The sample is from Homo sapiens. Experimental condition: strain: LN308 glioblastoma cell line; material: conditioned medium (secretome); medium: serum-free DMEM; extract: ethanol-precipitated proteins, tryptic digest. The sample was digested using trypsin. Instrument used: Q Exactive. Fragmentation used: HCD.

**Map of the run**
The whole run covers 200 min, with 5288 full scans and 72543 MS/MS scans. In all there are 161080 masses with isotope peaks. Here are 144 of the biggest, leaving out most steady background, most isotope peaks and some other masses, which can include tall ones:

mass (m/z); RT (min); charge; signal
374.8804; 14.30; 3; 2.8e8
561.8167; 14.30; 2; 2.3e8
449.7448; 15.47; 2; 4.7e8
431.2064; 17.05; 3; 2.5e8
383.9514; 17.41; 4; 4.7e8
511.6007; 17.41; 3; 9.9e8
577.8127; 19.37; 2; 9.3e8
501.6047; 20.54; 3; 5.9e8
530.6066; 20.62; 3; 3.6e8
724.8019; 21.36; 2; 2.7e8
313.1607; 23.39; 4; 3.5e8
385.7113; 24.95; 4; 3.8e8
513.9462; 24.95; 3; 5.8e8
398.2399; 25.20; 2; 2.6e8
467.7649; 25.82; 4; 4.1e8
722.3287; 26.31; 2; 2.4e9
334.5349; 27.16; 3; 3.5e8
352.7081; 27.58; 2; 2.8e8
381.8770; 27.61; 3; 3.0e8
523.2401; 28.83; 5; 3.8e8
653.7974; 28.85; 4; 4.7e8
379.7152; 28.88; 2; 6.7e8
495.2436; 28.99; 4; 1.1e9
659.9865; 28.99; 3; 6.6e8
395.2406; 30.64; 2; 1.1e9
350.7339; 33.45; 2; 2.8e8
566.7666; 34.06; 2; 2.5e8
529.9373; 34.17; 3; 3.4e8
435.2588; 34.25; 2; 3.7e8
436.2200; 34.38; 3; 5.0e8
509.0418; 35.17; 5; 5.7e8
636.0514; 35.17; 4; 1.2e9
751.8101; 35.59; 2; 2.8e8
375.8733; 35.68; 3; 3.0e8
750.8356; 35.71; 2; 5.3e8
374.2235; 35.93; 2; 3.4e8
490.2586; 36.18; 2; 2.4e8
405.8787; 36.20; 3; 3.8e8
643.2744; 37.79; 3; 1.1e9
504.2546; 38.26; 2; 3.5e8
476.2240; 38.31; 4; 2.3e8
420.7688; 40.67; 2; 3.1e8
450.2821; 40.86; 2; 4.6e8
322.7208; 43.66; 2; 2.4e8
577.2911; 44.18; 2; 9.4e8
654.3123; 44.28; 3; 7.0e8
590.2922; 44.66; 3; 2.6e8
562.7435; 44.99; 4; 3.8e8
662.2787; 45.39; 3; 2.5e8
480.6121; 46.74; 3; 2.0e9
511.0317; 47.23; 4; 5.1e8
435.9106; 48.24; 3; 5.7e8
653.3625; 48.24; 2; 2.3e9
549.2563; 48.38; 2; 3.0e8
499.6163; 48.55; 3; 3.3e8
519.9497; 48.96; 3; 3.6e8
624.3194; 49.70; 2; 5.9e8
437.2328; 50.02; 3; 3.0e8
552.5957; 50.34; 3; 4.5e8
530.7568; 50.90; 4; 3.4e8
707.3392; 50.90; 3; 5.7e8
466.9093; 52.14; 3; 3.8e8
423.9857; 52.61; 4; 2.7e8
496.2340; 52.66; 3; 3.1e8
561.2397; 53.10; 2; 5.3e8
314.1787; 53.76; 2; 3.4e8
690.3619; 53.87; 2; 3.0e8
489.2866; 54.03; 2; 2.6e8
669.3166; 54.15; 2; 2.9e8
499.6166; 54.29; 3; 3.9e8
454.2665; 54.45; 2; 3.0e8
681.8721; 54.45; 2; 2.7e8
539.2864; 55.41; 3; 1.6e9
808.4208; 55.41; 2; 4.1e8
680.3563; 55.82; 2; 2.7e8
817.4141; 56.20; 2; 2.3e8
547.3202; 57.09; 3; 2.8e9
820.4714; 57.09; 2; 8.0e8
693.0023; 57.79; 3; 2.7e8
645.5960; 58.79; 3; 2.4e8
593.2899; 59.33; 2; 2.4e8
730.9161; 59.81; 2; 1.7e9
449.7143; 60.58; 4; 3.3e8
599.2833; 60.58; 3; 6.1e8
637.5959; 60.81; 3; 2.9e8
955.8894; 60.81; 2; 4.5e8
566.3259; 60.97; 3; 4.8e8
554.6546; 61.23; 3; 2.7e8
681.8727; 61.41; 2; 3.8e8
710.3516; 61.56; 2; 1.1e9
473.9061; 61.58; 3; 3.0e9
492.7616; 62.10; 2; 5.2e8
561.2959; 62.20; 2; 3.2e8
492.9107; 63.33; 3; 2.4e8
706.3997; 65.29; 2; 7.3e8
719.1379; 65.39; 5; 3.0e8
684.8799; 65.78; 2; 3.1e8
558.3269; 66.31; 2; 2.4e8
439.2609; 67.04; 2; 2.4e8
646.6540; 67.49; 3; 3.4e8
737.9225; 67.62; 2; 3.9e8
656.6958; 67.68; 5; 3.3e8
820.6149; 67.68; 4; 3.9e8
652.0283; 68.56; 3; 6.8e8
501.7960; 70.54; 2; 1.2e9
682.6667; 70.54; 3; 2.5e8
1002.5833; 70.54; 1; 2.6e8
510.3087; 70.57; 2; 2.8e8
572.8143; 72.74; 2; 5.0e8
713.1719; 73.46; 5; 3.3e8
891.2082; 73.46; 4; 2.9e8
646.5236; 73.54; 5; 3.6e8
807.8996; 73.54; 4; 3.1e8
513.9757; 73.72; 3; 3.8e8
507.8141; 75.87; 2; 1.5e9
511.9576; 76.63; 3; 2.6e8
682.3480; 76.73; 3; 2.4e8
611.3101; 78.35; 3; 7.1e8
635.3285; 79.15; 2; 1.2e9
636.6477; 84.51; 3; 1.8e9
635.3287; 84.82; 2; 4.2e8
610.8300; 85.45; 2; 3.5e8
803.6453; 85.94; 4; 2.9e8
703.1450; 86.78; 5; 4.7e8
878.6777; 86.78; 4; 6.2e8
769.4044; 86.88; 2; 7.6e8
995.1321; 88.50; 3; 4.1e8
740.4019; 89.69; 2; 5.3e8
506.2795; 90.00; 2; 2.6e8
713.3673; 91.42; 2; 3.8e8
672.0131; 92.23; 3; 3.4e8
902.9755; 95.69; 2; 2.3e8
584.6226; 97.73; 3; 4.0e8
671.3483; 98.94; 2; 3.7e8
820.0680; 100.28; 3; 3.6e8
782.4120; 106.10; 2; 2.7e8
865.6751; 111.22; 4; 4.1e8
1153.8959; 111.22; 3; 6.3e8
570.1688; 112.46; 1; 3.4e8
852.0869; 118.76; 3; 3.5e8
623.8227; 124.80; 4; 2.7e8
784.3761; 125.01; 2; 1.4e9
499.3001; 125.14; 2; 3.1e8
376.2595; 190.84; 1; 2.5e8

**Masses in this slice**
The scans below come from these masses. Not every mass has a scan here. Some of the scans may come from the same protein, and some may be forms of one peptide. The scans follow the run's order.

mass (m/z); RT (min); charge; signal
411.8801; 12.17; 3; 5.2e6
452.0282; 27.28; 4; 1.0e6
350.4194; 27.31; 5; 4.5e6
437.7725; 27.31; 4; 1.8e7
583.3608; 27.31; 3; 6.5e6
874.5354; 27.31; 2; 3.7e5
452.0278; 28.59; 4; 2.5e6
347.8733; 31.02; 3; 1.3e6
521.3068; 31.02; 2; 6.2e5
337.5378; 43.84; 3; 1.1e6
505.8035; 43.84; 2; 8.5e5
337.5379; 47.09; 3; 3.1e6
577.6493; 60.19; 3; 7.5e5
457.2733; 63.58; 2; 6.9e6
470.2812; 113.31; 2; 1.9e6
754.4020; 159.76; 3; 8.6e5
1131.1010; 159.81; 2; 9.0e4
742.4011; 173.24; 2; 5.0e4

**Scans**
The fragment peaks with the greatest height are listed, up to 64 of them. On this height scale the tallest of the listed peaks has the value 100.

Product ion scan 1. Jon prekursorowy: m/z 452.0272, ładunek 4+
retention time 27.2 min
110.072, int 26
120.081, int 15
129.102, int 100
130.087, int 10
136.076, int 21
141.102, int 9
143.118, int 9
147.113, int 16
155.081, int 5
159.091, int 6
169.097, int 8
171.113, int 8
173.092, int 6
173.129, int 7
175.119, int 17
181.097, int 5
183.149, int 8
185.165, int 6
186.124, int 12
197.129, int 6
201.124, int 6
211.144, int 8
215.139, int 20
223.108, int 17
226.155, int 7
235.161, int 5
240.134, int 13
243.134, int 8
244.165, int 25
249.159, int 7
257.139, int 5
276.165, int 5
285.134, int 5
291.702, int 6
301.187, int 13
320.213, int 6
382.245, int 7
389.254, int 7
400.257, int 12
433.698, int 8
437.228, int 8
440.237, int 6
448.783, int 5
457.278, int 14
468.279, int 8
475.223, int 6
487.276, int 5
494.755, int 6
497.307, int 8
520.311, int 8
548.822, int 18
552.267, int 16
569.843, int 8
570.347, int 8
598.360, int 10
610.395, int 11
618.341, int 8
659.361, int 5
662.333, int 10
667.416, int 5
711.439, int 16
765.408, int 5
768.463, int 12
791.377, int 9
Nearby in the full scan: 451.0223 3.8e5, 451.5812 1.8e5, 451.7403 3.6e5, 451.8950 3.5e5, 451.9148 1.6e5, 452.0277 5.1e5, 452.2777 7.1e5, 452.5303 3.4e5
ID: ATKVPLVAEK[Carbamidomethyl]PLKEPK [unlikely]; else ATKVPLVAEKPLK[Carbamidomethyl]EPK [unlikely]; else ATKVPLVAEKPLKE[Carbamidomethyl]PK [unlikely]
Peak annotations for the first candidate: 129.102 (y1-H2O), 130.087 (y1-NH3), 147.113 (y1), 155.081 (b2-H2O), 173.092 (b2), 226.155 (y2-H2O), 244.165 (y2), 249.159 (b5 2+), 301.187 (b3), 382.245 (b4-H2O), 400.257 (b4), 448.783 (y7 2+), 468.279 (int PLKE), 497.307 (b5), 548.822 (y9 2+), 598.360 (y10 2+), 610.395 (b6), 711.439 (y6)

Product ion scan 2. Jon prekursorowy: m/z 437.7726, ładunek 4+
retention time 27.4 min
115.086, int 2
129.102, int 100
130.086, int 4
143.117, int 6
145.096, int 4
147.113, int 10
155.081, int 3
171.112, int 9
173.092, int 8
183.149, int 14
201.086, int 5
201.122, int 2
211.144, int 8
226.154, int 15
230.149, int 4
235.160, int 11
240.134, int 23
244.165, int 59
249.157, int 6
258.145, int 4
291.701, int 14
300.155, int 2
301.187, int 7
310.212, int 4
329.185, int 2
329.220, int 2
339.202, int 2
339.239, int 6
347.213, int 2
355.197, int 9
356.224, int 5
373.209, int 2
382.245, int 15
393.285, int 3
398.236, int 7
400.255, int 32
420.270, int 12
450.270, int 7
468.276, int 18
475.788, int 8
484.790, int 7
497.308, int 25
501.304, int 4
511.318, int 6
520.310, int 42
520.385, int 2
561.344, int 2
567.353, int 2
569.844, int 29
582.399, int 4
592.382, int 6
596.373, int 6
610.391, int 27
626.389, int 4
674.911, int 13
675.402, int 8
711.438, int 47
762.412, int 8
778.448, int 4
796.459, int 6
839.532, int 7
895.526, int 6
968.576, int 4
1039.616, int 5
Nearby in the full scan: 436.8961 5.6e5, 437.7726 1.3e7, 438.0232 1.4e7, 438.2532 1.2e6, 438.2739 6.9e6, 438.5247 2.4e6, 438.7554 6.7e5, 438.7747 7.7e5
ID: ATKVPLVAEKPLKEPK [confident]
Peak annotations: 129.102 (y1-H2O), 130.086 (y1-NH3), 143.117 (int VA-CO), 145.096 (a2), 147.113 (y1), 155.081 (b2-H2O), 171.112 (int VA), 173.092 (b2), 183.149 (int PL-CO), 201.086 (int AE), 211.144 (int PL), 226.154 (y2-H2O), 230.149 (int TK), 240.134 (int EK-H2O), 244.165 (y2), 249.157 (b5 2+), 258.145 (int EK), 300.155 (int VAE), 301.187 (b3), 310.212 (int VPL), 329.220 (int TKV), 339.239 (int KPL), 347.213 (y9 3+), 355.197 (y3-H2O), 356.224 (y6 2+), 373.209 (y3), 382.245 (b4-H2O), 400.255 (b4), 420.270 (y7 2+), 475.788 (y8-H2O 2+), 484.790 (y8 2+), 497.308 (b5), 501.304 (y4), 520.310 (y9 2+), 569.844 (y10 2+), 582.399 (a6), 592.382 (b6-H2O), 596.373 (y5-H2O), 610.391 (b6), 626.389 (y11 2+), 674.911 (y12 2+), 711.438 (y6), 839.532 (y7), 968.576 (y8), 1039.616 (y9)

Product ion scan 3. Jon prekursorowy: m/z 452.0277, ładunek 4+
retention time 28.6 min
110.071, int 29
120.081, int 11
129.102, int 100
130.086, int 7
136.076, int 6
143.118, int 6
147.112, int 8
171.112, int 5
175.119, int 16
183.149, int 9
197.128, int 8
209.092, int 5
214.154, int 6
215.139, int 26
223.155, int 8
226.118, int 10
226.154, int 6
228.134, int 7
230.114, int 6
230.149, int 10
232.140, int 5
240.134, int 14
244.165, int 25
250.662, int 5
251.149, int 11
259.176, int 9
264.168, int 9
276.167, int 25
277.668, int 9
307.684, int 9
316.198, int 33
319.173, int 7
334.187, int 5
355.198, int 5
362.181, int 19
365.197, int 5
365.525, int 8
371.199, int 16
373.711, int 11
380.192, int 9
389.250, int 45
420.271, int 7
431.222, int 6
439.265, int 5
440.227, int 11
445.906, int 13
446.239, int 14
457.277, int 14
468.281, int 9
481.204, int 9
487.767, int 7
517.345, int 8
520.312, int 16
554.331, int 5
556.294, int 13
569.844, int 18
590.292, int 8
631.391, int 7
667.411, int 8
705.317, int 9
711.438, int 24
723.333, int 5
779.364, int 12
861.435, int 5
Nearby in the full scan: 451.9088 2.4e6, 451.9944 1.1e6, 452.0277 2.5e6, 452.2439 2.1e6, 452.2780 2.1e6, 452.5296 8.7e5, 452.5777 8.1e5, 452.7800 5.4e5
Compared with scan 2, this peptide measures about 57.02 Da heavier. The peaks in common include scan 2's y1, y2, y6, y7 2+, y9 2+ and y10 2+. Shifted by that mass, divided by the ion's charge: scan 2's b2 to 230.114, b4 to 457.277, b5 to 554.331, b5 2+ to 277.668, b6 to 667.411.
ID: [Carbamidomethyl]-ATKVPLVAEKPLKEPK [possible]
Peak annotations: 129.102 (y1-H2O), 130.086 (y1-NH3), 147.112 (y1), 226.154 (y2-H2O), 230.114 (b2), 244.165 (y2), 277.668 (b5 2+), 355.198 (y3-H2O), 420.271 (y7 2+), 439.265 (b4-H2O), 457.277 (b4), 520.312 (y9 2+), 554.331 (b5), 569.844 (y10 2+), 667.411 (b6), 711.438 (y6)

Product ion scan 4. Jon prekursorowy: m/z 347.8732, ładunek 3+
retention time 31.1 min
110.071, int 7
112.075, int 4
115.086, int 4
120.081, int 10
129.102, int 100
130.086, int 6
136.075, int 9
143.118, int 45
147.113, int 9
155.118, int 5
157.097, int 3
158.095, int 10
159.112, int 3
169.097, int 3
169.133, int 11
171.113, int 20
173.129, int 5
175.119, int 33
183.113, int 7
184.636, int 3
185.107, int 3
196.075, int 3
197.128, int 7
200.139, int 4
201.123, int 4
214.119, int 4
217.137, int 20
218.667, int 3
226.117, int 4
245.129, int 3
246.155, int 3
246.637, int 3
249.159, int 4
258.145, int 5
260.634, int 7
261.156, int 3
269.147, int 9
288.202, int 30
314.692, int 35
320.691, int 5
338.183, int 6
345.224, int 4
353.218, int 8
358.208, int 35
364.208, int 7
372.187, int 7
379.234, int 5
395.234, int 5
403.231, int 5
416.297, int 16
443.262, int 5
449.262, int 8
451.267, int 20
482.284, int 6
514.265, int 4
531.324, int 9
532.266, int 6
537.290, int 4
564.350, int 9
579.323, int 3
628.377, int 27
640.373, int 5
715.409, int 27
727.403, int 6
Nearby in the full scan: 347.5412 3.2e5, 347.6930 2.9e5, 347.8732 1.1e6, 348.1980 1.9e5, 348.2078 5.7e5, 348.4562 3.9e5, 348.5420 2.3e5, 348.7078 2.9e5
ID: [Carbamidomethyl]-VGISPDKLR [probable]
Peak annotations: 129.102 (a1), 143.118 (int GI-CO), 157.097 (b1), 171.113 (int GI), 173.129 (int IS-CO), 175.119 (y1), 183.113 (int IS-H2O), 200.139 (y3-NH3 2+), 201.123 (int IS), 214.119 (b2), 258.145 (int GIS), 288.202 (y2), 314.692 (y5 2+), 358.208 (y6 2+), 416.297 (y3), 443.262 (y8 2+), 531.324 (y4), 628.377 (y5), 715.409 (y6)

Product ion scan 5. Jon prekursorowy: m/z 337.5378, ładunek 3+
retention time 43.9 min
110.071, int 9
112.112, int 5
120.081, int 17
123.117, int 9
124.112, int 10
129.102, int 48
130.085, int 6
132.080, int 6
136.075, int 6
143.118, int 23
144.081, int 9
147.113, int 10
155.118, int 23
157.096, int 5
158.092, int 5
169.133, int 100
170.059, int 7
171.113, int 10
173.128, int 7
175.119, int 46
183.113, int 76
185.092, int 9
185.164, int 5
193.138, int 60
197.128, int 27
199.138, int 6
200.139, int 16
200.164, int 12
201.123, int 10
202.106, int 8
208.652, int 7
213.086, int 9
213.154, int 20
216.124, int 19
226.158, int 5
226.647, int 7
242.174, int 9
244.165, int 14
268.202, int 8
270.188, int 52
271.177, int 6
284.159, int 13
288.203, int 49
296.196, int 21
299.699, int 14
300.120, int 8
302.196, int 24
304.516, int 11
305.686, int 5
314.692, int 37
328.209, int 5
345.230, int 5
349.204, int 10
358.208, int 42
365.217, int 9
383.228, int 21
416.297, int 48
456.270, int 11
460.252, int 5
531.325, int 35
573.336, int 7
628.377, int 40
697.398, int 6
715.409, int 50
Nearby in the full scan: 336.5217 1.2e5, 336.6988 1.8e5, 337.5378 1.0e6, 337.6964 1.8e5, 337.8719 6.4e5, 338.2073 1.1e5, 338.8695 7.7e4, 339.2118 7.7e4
Against scan 4, this peptide measures about 31.01 Da lighter. Shared peaks include scan 4's y1, y2, y3, y4, y5, y5 2+, y6 and y6 2+. Moved by the same mass: scan 4's b2 to 183.113.
ID: [Delta:H(2)C(2)]-VGISPDKLR [probable]
Peak annotations: 143.118 (int GI-CO), 155.118 (a2), 157.096 (int SP-CO), 158.092 (y1-NH3), 171.113 (int GI), 173.128 (int IS-CO), 175.119 (y1), 183.113 (b2), 185.092 (int SP), 200.139 (y3-NH3 2+), 201.123 (int IS), 208.652 (y3 2+), 213.086 (int PD), 268.202 (a3), 271.177 (y2-NH3), 288.203 (y2), 296.196 (b3), 300.120 (int SPD), 305.686 (y5-H2O 2+), 314.692 (y5 2+), 349.204 (y6-H2O 2+), 358.208 (y6 2+), 365.217 (b4-H2O), 383.228 (b4), 416.297 (y3), 531.325 (y4), 628.377 (y5), 697.398 (y6-H2O), 715.409 (y6)

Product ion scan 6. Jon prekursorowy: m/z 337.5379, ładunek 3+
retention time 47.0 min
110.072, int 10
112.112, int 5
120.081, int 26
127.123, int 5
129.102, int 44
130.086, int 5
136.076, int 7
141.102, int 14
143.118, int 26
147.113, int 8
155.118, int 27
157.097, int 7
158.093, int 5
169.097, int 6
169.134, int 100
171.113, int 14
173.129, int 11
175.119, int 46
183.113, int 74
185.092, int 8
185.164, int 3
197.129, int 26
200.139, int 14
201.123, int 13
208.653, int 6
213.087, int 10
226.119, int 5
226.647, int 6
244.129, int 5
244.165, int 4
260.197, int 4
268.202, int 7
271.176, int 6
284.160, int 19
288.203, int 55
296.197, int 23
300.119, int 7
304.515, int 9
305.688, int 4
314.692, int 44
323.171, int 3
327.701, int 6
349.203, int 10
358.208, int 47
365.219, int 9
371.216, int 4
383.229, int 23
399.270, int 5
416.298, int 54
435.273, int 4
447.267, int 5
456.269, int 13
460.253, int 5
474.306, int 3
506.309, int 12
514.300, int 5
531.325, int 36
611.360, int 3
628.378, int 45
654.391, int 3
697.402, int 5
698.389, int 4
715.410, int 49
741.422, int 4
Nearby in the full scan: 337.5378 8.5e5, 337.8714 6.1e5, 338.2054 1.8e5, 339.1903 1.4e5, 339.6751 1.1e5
Same precursor as scan 5, but 3 min later. The peaks in common include that scan's y2, y3, y3 2+, y4, y5, y5 2+, y6 and y6 2+.
ID: [Delta:H(2)C(2)]-VGISPDKLR [likely]
Peak annotations: 143.118 (int GI-CO), 155.118 (a2), 157.097 (int SP-CO), 158.093 (y1-NH3), 171.113 (int GI), 173.129 (int IS-CO), 175.119 (y1), 183.113 (b2), 185.092 (int SP), 200.139 (y3-NH3 2+), 201.123 (int IS), 208.653 (y3 2+), 213.087 (int PD), 244.129 (int DK), 268.202 (a3), 271.176 (y2-NH3), 288.203 (y2), 296.197 (b3), 300.119 (int SPD), 305.688 (y5-H2O 2+), 314.692 (y5 2+), 349.203 (y6-H2O 2+), 358.208 (y6 2+), 365.219 (b4-H2O), 383.229 (b4), 399.270 (y3-NH3), 416.298 (y3), 514.300 (y4-NH3), 531.325 (y4), 628.378 (y5), 697.402 (y6-H2O), 698.389 (y6-NH3), 715.410 (y6)

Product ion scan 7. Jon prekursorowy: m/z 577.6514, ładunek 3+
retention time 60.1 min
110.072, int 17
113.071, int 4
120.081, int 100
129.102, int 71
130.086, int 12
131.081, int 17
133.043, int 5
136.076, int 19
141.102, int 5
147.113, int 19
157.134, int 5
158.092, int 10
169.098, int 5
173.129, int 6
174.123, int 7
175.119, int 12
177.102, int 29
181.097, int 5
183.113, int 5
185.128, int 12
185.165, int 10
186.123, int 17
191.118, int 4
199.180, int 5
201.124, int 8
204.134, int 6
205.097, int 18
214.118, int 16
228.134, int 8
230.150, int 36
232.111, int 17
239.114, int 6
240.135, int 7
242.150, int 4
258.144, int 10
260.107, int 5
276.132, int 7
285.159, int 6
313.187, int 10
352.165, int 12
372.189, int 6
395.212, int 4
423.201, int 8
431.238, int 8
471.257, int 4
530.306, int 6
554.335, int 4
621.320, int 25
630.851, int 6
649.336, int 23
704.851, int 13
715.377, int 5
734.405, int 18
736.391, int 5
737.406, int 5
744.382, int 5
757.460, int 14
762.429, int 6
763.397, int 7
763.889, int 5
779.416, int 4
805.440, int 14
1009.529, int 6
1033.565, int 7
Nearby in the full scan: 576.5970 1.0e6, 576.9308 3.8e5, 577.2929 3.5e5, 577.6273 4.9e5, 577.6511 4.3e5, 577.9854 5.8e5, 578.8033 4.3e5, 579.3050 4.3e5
ID: [Carbamidomethyl]-TVNVVQFEPSKGAIGK [unlikely]
Peak annotations: 120.081 (imm F), 129.102 (y1-H2O), 130.086 (y1-NH3), 131.081 (a1), 147.113 (y1), 186.123 (y2-H2O), 204.134 (y2), 230.150 (a2), 240.135 (b2-H2O), 242.150 (int GAI), 258.144 (b2), 313.187 (int VNV), 372.189 (b3), 471.257 (b4), 630.851 (y12 2+), 737.406 (y14 2+), 757.460 (y8), 1033.565 (y10)

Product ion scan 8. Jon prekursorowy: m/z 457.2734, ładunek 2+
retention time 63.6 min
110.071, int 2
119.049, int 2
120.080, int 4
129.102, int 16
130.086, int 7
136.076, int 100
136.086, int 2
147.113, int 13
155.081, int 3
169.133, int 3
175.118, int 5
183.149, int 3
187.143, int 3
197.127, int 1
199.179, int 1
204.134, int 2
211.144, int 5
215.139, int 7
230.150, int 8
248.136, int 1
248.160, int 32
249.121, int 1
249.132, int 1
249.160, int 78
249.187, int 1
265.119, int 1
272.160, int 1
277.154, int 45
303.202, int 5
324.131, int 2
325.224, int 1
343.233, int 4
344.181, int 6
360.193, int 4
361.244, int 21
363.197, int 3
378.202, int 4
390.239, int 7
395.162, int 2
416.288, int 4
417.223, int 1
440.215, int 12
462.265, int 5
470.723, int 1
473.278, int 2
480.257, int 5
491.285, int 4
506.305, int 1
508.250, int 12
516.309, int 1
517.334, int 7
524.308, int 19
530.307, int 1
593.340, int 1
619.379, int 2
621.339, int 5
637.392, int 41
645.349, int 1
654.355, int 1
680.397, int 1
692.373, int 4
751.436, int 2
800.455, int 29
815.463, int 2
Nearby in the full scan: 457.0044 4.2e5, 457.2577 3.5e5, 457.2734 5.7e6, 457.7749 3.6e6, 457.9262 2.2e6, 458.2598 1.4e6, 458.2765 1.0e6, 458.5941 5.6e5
ID: IYLYLTK [probable]
Peak annotations: 129.102 (y1-H2O), 130.086 (y1-NH3), 136.076 (imm Y), 147.113 (y1), 187.143 (int LT-CO), 197.127 (int LT-H2O), 215.139 (int LT), 230.150 (y2-H2O), 248.160 (y2), 249.160 (a2), 277.154 (b2), 343.233 (y3-H2O), 360.193 (int YLT-H2O), 361.244 (y3), 378.202 (int YLT), 390.239 (b3), 440.215 (int YLY), 491.285 (int LYLT), 524.308 (y4), 619.379 (y5-H2O), 637.392 (y5), 800.455 (y6)

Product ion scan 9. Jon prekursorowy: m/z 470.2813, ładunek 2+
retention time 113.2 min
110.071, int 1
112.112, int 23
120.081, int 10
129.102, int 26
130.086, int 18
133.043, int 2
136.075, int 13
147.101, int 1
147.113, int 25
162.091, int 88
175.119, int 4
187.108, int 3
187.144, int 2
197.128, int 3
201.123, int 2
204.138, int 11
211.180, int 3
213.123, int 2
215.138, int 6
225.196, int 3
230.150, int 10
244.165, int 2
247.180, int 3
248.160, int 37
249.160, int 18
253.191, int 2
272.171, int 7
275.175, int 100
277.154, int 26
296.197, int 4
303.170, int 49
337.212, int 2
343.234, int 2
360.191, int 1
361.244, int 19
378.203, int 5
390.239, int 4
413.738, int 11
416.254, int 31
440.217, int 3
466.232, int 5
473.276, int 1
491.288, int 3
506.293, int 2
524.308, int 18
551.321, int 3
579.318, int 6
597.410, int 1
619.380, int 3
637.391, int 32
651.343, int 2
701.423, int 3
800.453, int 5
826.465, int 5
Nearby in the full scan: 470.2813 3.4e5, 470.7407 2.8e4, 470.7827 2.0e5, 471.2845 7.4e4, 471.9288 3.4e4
Relative to scan 8, this peptide measures about 26.02 Da heavier. The peaks in common include scan 8's y1, y2, y3, y4, y5 and y6. Shifted by that mass: that scan's b2 to 303.170, b3 to 416.254.
ID: [Delta:H(2)C(2)]-IYLYLTK [probable]
Peak annotations: 112.112 (a1), 129.102 (y1-H2O), 130.086 (y1-NH3), 136.075 (imm Y), 147.113 (y1), 187.144 (int LT-CO), 197.128 (int LT-H2O), 215.138 (int LT), 230.150 (y2-H2O), 248.160 (y2), 249.160 (int YL-CO), 275.175 (a2), 277.154 (int YL), 303.170 (b2), 343.234 (y3-H2O), 360.191 (int YLT-H2O), 361.244 (y3), 378.203 (int YLT), 390.239 (int LYL), 416.254 (b3), 440.217 (int YLY), 491.288 (int LYLT), 506.293 (y4-H2O), 524.308 (y4), 551.321 (a4), 579.318 (b4), 619.380 (y5-H2O), 637.391 (y5), 800.453 (y6)

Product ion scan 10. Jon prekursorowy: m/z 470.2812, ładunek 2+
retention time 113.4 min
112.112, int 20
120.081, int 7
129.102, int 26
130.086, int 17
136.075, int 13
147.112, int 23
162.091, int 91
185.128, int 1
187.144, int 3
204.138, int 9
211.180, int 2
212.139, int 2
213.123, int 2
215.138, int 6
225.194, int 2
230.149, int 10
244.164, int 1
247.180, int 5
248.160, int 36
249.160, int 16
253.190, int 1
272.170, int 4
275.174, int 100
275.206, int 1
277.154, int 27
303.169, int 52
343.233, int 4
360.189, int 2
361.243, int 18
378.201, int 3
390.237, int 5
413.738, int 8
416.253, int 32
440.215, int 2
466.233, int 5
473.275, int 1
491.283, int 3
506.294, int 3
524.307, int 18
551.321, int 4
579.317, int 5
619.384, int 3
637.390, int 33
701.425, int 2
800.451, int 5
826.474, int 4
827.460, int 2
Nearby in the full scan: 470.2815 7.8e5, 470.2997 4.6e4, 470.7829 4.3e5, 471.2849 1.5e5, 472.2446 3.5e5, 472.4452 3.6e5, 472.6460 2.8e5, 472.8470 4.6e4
Same precursor as scan 9 and at about the same time. Shared peaks include that scan's b3, b4, y1, y2, y3, y4, y5 and y6.
ID: [Delta:H(2)C(2)]-IYLYLTK [probable]
Peak annotations: 112.112 (a1), 129.102 (y1-H2O), 130.086 (y1-NH3), 136.075 (imm Y), 147.112 (y1), 187.144 (int LT-CO), 215.138 (int LT), 230.149 (y2-H2O), 248.160 (y2), 249.160 (int YL-CO), 275.174 (a2), 277.154 (int YL), 303.169 (b2), 343.233 (y3-H2O), 360.189 (int YLT-H2O), 361.243 (y3), 378.201 (int YLT), 390.237 (int LYL), 416.253 (b3), 440.215 (int YLY), 491.283 (int LYLT), 506.294 (y4-H2O), 524.307 (y4), 551.321 (a4), 579.317 (b4), 619.384 (y5-H2O), 637.390 (y5), 800.451 (y6)

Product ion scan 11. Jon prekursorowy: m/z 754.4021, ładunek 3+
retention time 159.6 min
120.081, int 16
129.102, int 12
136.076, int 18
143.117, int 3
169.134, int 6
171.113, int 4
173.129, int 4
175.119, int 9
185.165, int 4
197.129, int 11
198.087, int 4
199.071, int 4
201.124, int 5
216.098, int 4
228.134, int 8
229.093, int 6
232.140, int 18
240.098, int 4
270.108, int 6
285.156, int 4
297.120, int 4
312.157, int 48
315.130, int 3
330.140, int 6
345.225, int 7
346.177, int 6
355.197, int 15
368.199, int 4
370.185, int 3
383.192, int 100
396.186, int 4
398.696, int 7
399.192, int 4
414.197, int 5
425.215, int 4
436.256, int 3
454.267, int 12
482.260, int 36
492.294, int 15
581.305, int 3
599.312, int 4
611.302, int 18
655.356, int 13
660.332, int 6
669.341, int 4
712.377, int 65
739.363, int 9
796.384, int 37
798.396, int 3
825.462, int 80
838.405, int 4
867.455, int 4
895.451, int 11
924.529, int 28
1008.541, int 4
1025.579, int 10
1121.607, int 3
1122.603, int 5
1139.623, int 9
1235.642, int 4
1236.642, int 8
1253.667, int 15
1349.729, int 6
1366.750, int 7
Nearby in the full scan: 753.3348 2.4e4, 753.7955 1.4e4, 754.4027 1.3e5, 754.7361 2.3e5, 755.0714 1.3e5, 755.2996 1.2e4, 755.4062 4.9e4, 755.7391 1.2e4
ID: [Delta:H(2)C(2)]-LGDAVEQGVINNTVLGYFIGR [probable]
Peak annotations: 120.081 (imm F), 136.076 (imm Y), 143.117 (int AV-CO), 169.134 (a2), 171.113 (int AV), 173.129 (int TV-CO), 175.119 (y1), 197.129 (b2), 198.087 (int NT-H2O), 201.124 (int TV), 216.098 (int NT), 228.134 (int IN), 229.093 (int NN), 232.140 (y2), 285.156 (int QGV), 297.120 (int EQG-H2O), 312.157 (b3), 315.130 (int EQG), 330.140 (int NNT), 345.225 (y3), 355.197 (a4), 383.192 (b4), 414.197 (int VEQG), 454.267 (a5), 482.260 (b5), 492.294 (y4), 611.302 (b6), 655.356 (y5), 712.377 (y6), 739.363 (b7), 796.384 (b8), 825.462 (y7), 867.455 (a9), 895.451 (b9), 924.529 (y8), 1008.541 (b10), 1025.579 (y9), 1121.607 (y10-H2O), 1122.603 (y10-NH3), 1139.623 (y10), 1253.667 (y11), 1349.729 (y12-NH3), 1366.750 (y12)

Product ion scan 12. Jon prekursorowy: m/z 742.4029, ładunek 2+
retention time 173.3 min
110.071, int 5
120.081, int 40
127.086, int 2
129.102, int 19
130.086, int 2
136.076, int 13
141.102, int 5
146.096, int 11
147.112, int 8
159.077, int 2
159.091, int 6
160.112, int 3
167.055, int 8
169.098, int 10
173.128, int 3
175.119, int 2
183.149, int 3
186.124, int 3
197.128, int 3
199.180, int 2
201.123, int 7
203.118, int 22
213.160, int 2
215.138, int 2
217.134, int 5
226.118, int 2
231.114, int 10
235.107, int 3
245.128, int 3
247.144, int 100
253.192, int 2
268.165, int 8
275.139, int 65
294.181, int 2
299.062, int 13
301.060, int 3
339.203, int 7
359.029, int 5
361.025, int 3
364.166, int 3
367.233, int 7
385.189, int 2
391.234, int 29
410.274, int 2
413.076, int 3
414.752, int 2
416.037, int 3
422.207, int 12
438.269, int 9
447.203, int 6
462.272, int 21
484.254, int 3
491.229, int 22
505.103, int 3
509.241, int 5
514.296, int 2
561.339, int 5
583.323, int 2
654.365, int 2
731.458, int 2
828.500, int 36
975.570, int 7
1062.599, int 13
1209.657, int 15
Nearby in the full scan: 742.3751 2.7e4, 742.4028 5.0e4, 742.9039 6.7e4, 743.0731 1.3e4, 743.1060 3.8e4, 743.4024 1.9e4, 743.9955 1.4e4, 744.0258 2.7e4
ID: [Delta:H(2)C(2)]-TFFSFPAVVAPFK [probable]
Peak annotations: 120.081 (imm F), 129.102 (y1-H2O), 130.086 (y1-NH3), 141.102 (int PA-CO), 147.112 (y1), 169.098 (int PA), 217.134 (int FP-CO), 235.107 (int FS), 245.128 (int FP), 247.144 (a2), 268.165 (int PAV), 275.139 (b2), 294.181 (y2), 367.233 (int PAVV), 391.234 (y3), 414.752 (y8 2+), 422.207 (b3), 438.269 (int PAVVA), 462.272 (y4), 491.229 (b4-H2O), 509.241 (b4), 561.339 (y5), 828.500 (y8), 975.570 (y9), 1062.599 (y10), 1209.657 (y11)

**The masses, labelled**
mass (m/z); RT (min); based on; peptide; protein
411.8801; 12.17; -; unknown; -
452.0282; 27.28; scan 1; ATKVPLVAEK[Carbamidomethyl]PLKEPK (only a guess); GARS1, if the peptide is right
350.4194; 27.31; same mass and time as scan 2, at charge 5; ATKVPLVAEKPLKEPK; GARS1
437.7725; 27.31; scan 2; ATKVPLVAEKPLKEPK; GARS1
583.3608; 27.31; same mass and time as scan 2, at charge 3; ATKVPLVAEKPLKEPK; GARS1
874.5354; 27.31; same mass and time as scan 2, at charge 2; ATKVPLVAEKPLKEPK; GARS1
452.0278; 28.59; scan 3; [Carbamidomethyl]-ATKVPLVAEKPLKEPK (uncertain); GARS1, if the peptide is right
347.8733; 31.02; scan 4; [Carbamidomethyl]-VGISPDKLR; GARS1
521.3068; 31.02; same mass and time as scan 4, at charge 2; [Carbamidomethyl]-VGISPDKLR; GARS1
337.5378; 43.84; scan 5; [Delta:H(2)C(2)]-VGISPDKLR; GARS1
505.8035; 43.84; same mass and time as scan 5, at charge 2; [Delta:H(2)C(2)]-VGISPDKLR; GARS1
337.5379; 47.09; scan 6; [Delta:H(2)C(2)]-VGISPDKLR (uncertain); GARS1, if the peptide is right
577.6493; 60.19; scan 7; [Carbamidomethyl]-TVNVVQFEPSKGAIGK (only a guess); GARS1, if the peptide is right
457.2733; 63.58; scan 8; IYLYLTK; GARS1
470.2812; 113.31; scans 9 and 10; [Delta:H(2)C(2)]-IYLYLTK; GARS1
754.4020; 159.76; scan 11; [Delta:H(2)C(2)]-LGDAVEQGVINNTVLGYFIGR; GARS1
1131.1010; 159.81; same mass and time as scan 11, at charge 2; [Delta:H(2)C(2)]-LGDAVEQGVINNTVLGYFIGR; GARS1
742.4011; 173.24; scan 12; [Delta:H(2)C(2)]-TFFSFPAVVAPFK; GARS1

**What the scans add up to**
- Scans 2, 4, 5, 8, 9, 10, 11 and 12: 5 peptides of Glycine--tRNA ligase (GARS1, P41250). These scans cover residues 392-428, 475-490 and 603-615 of its 739 residues. Scans 1, 3, 6 and 7 may belong here too.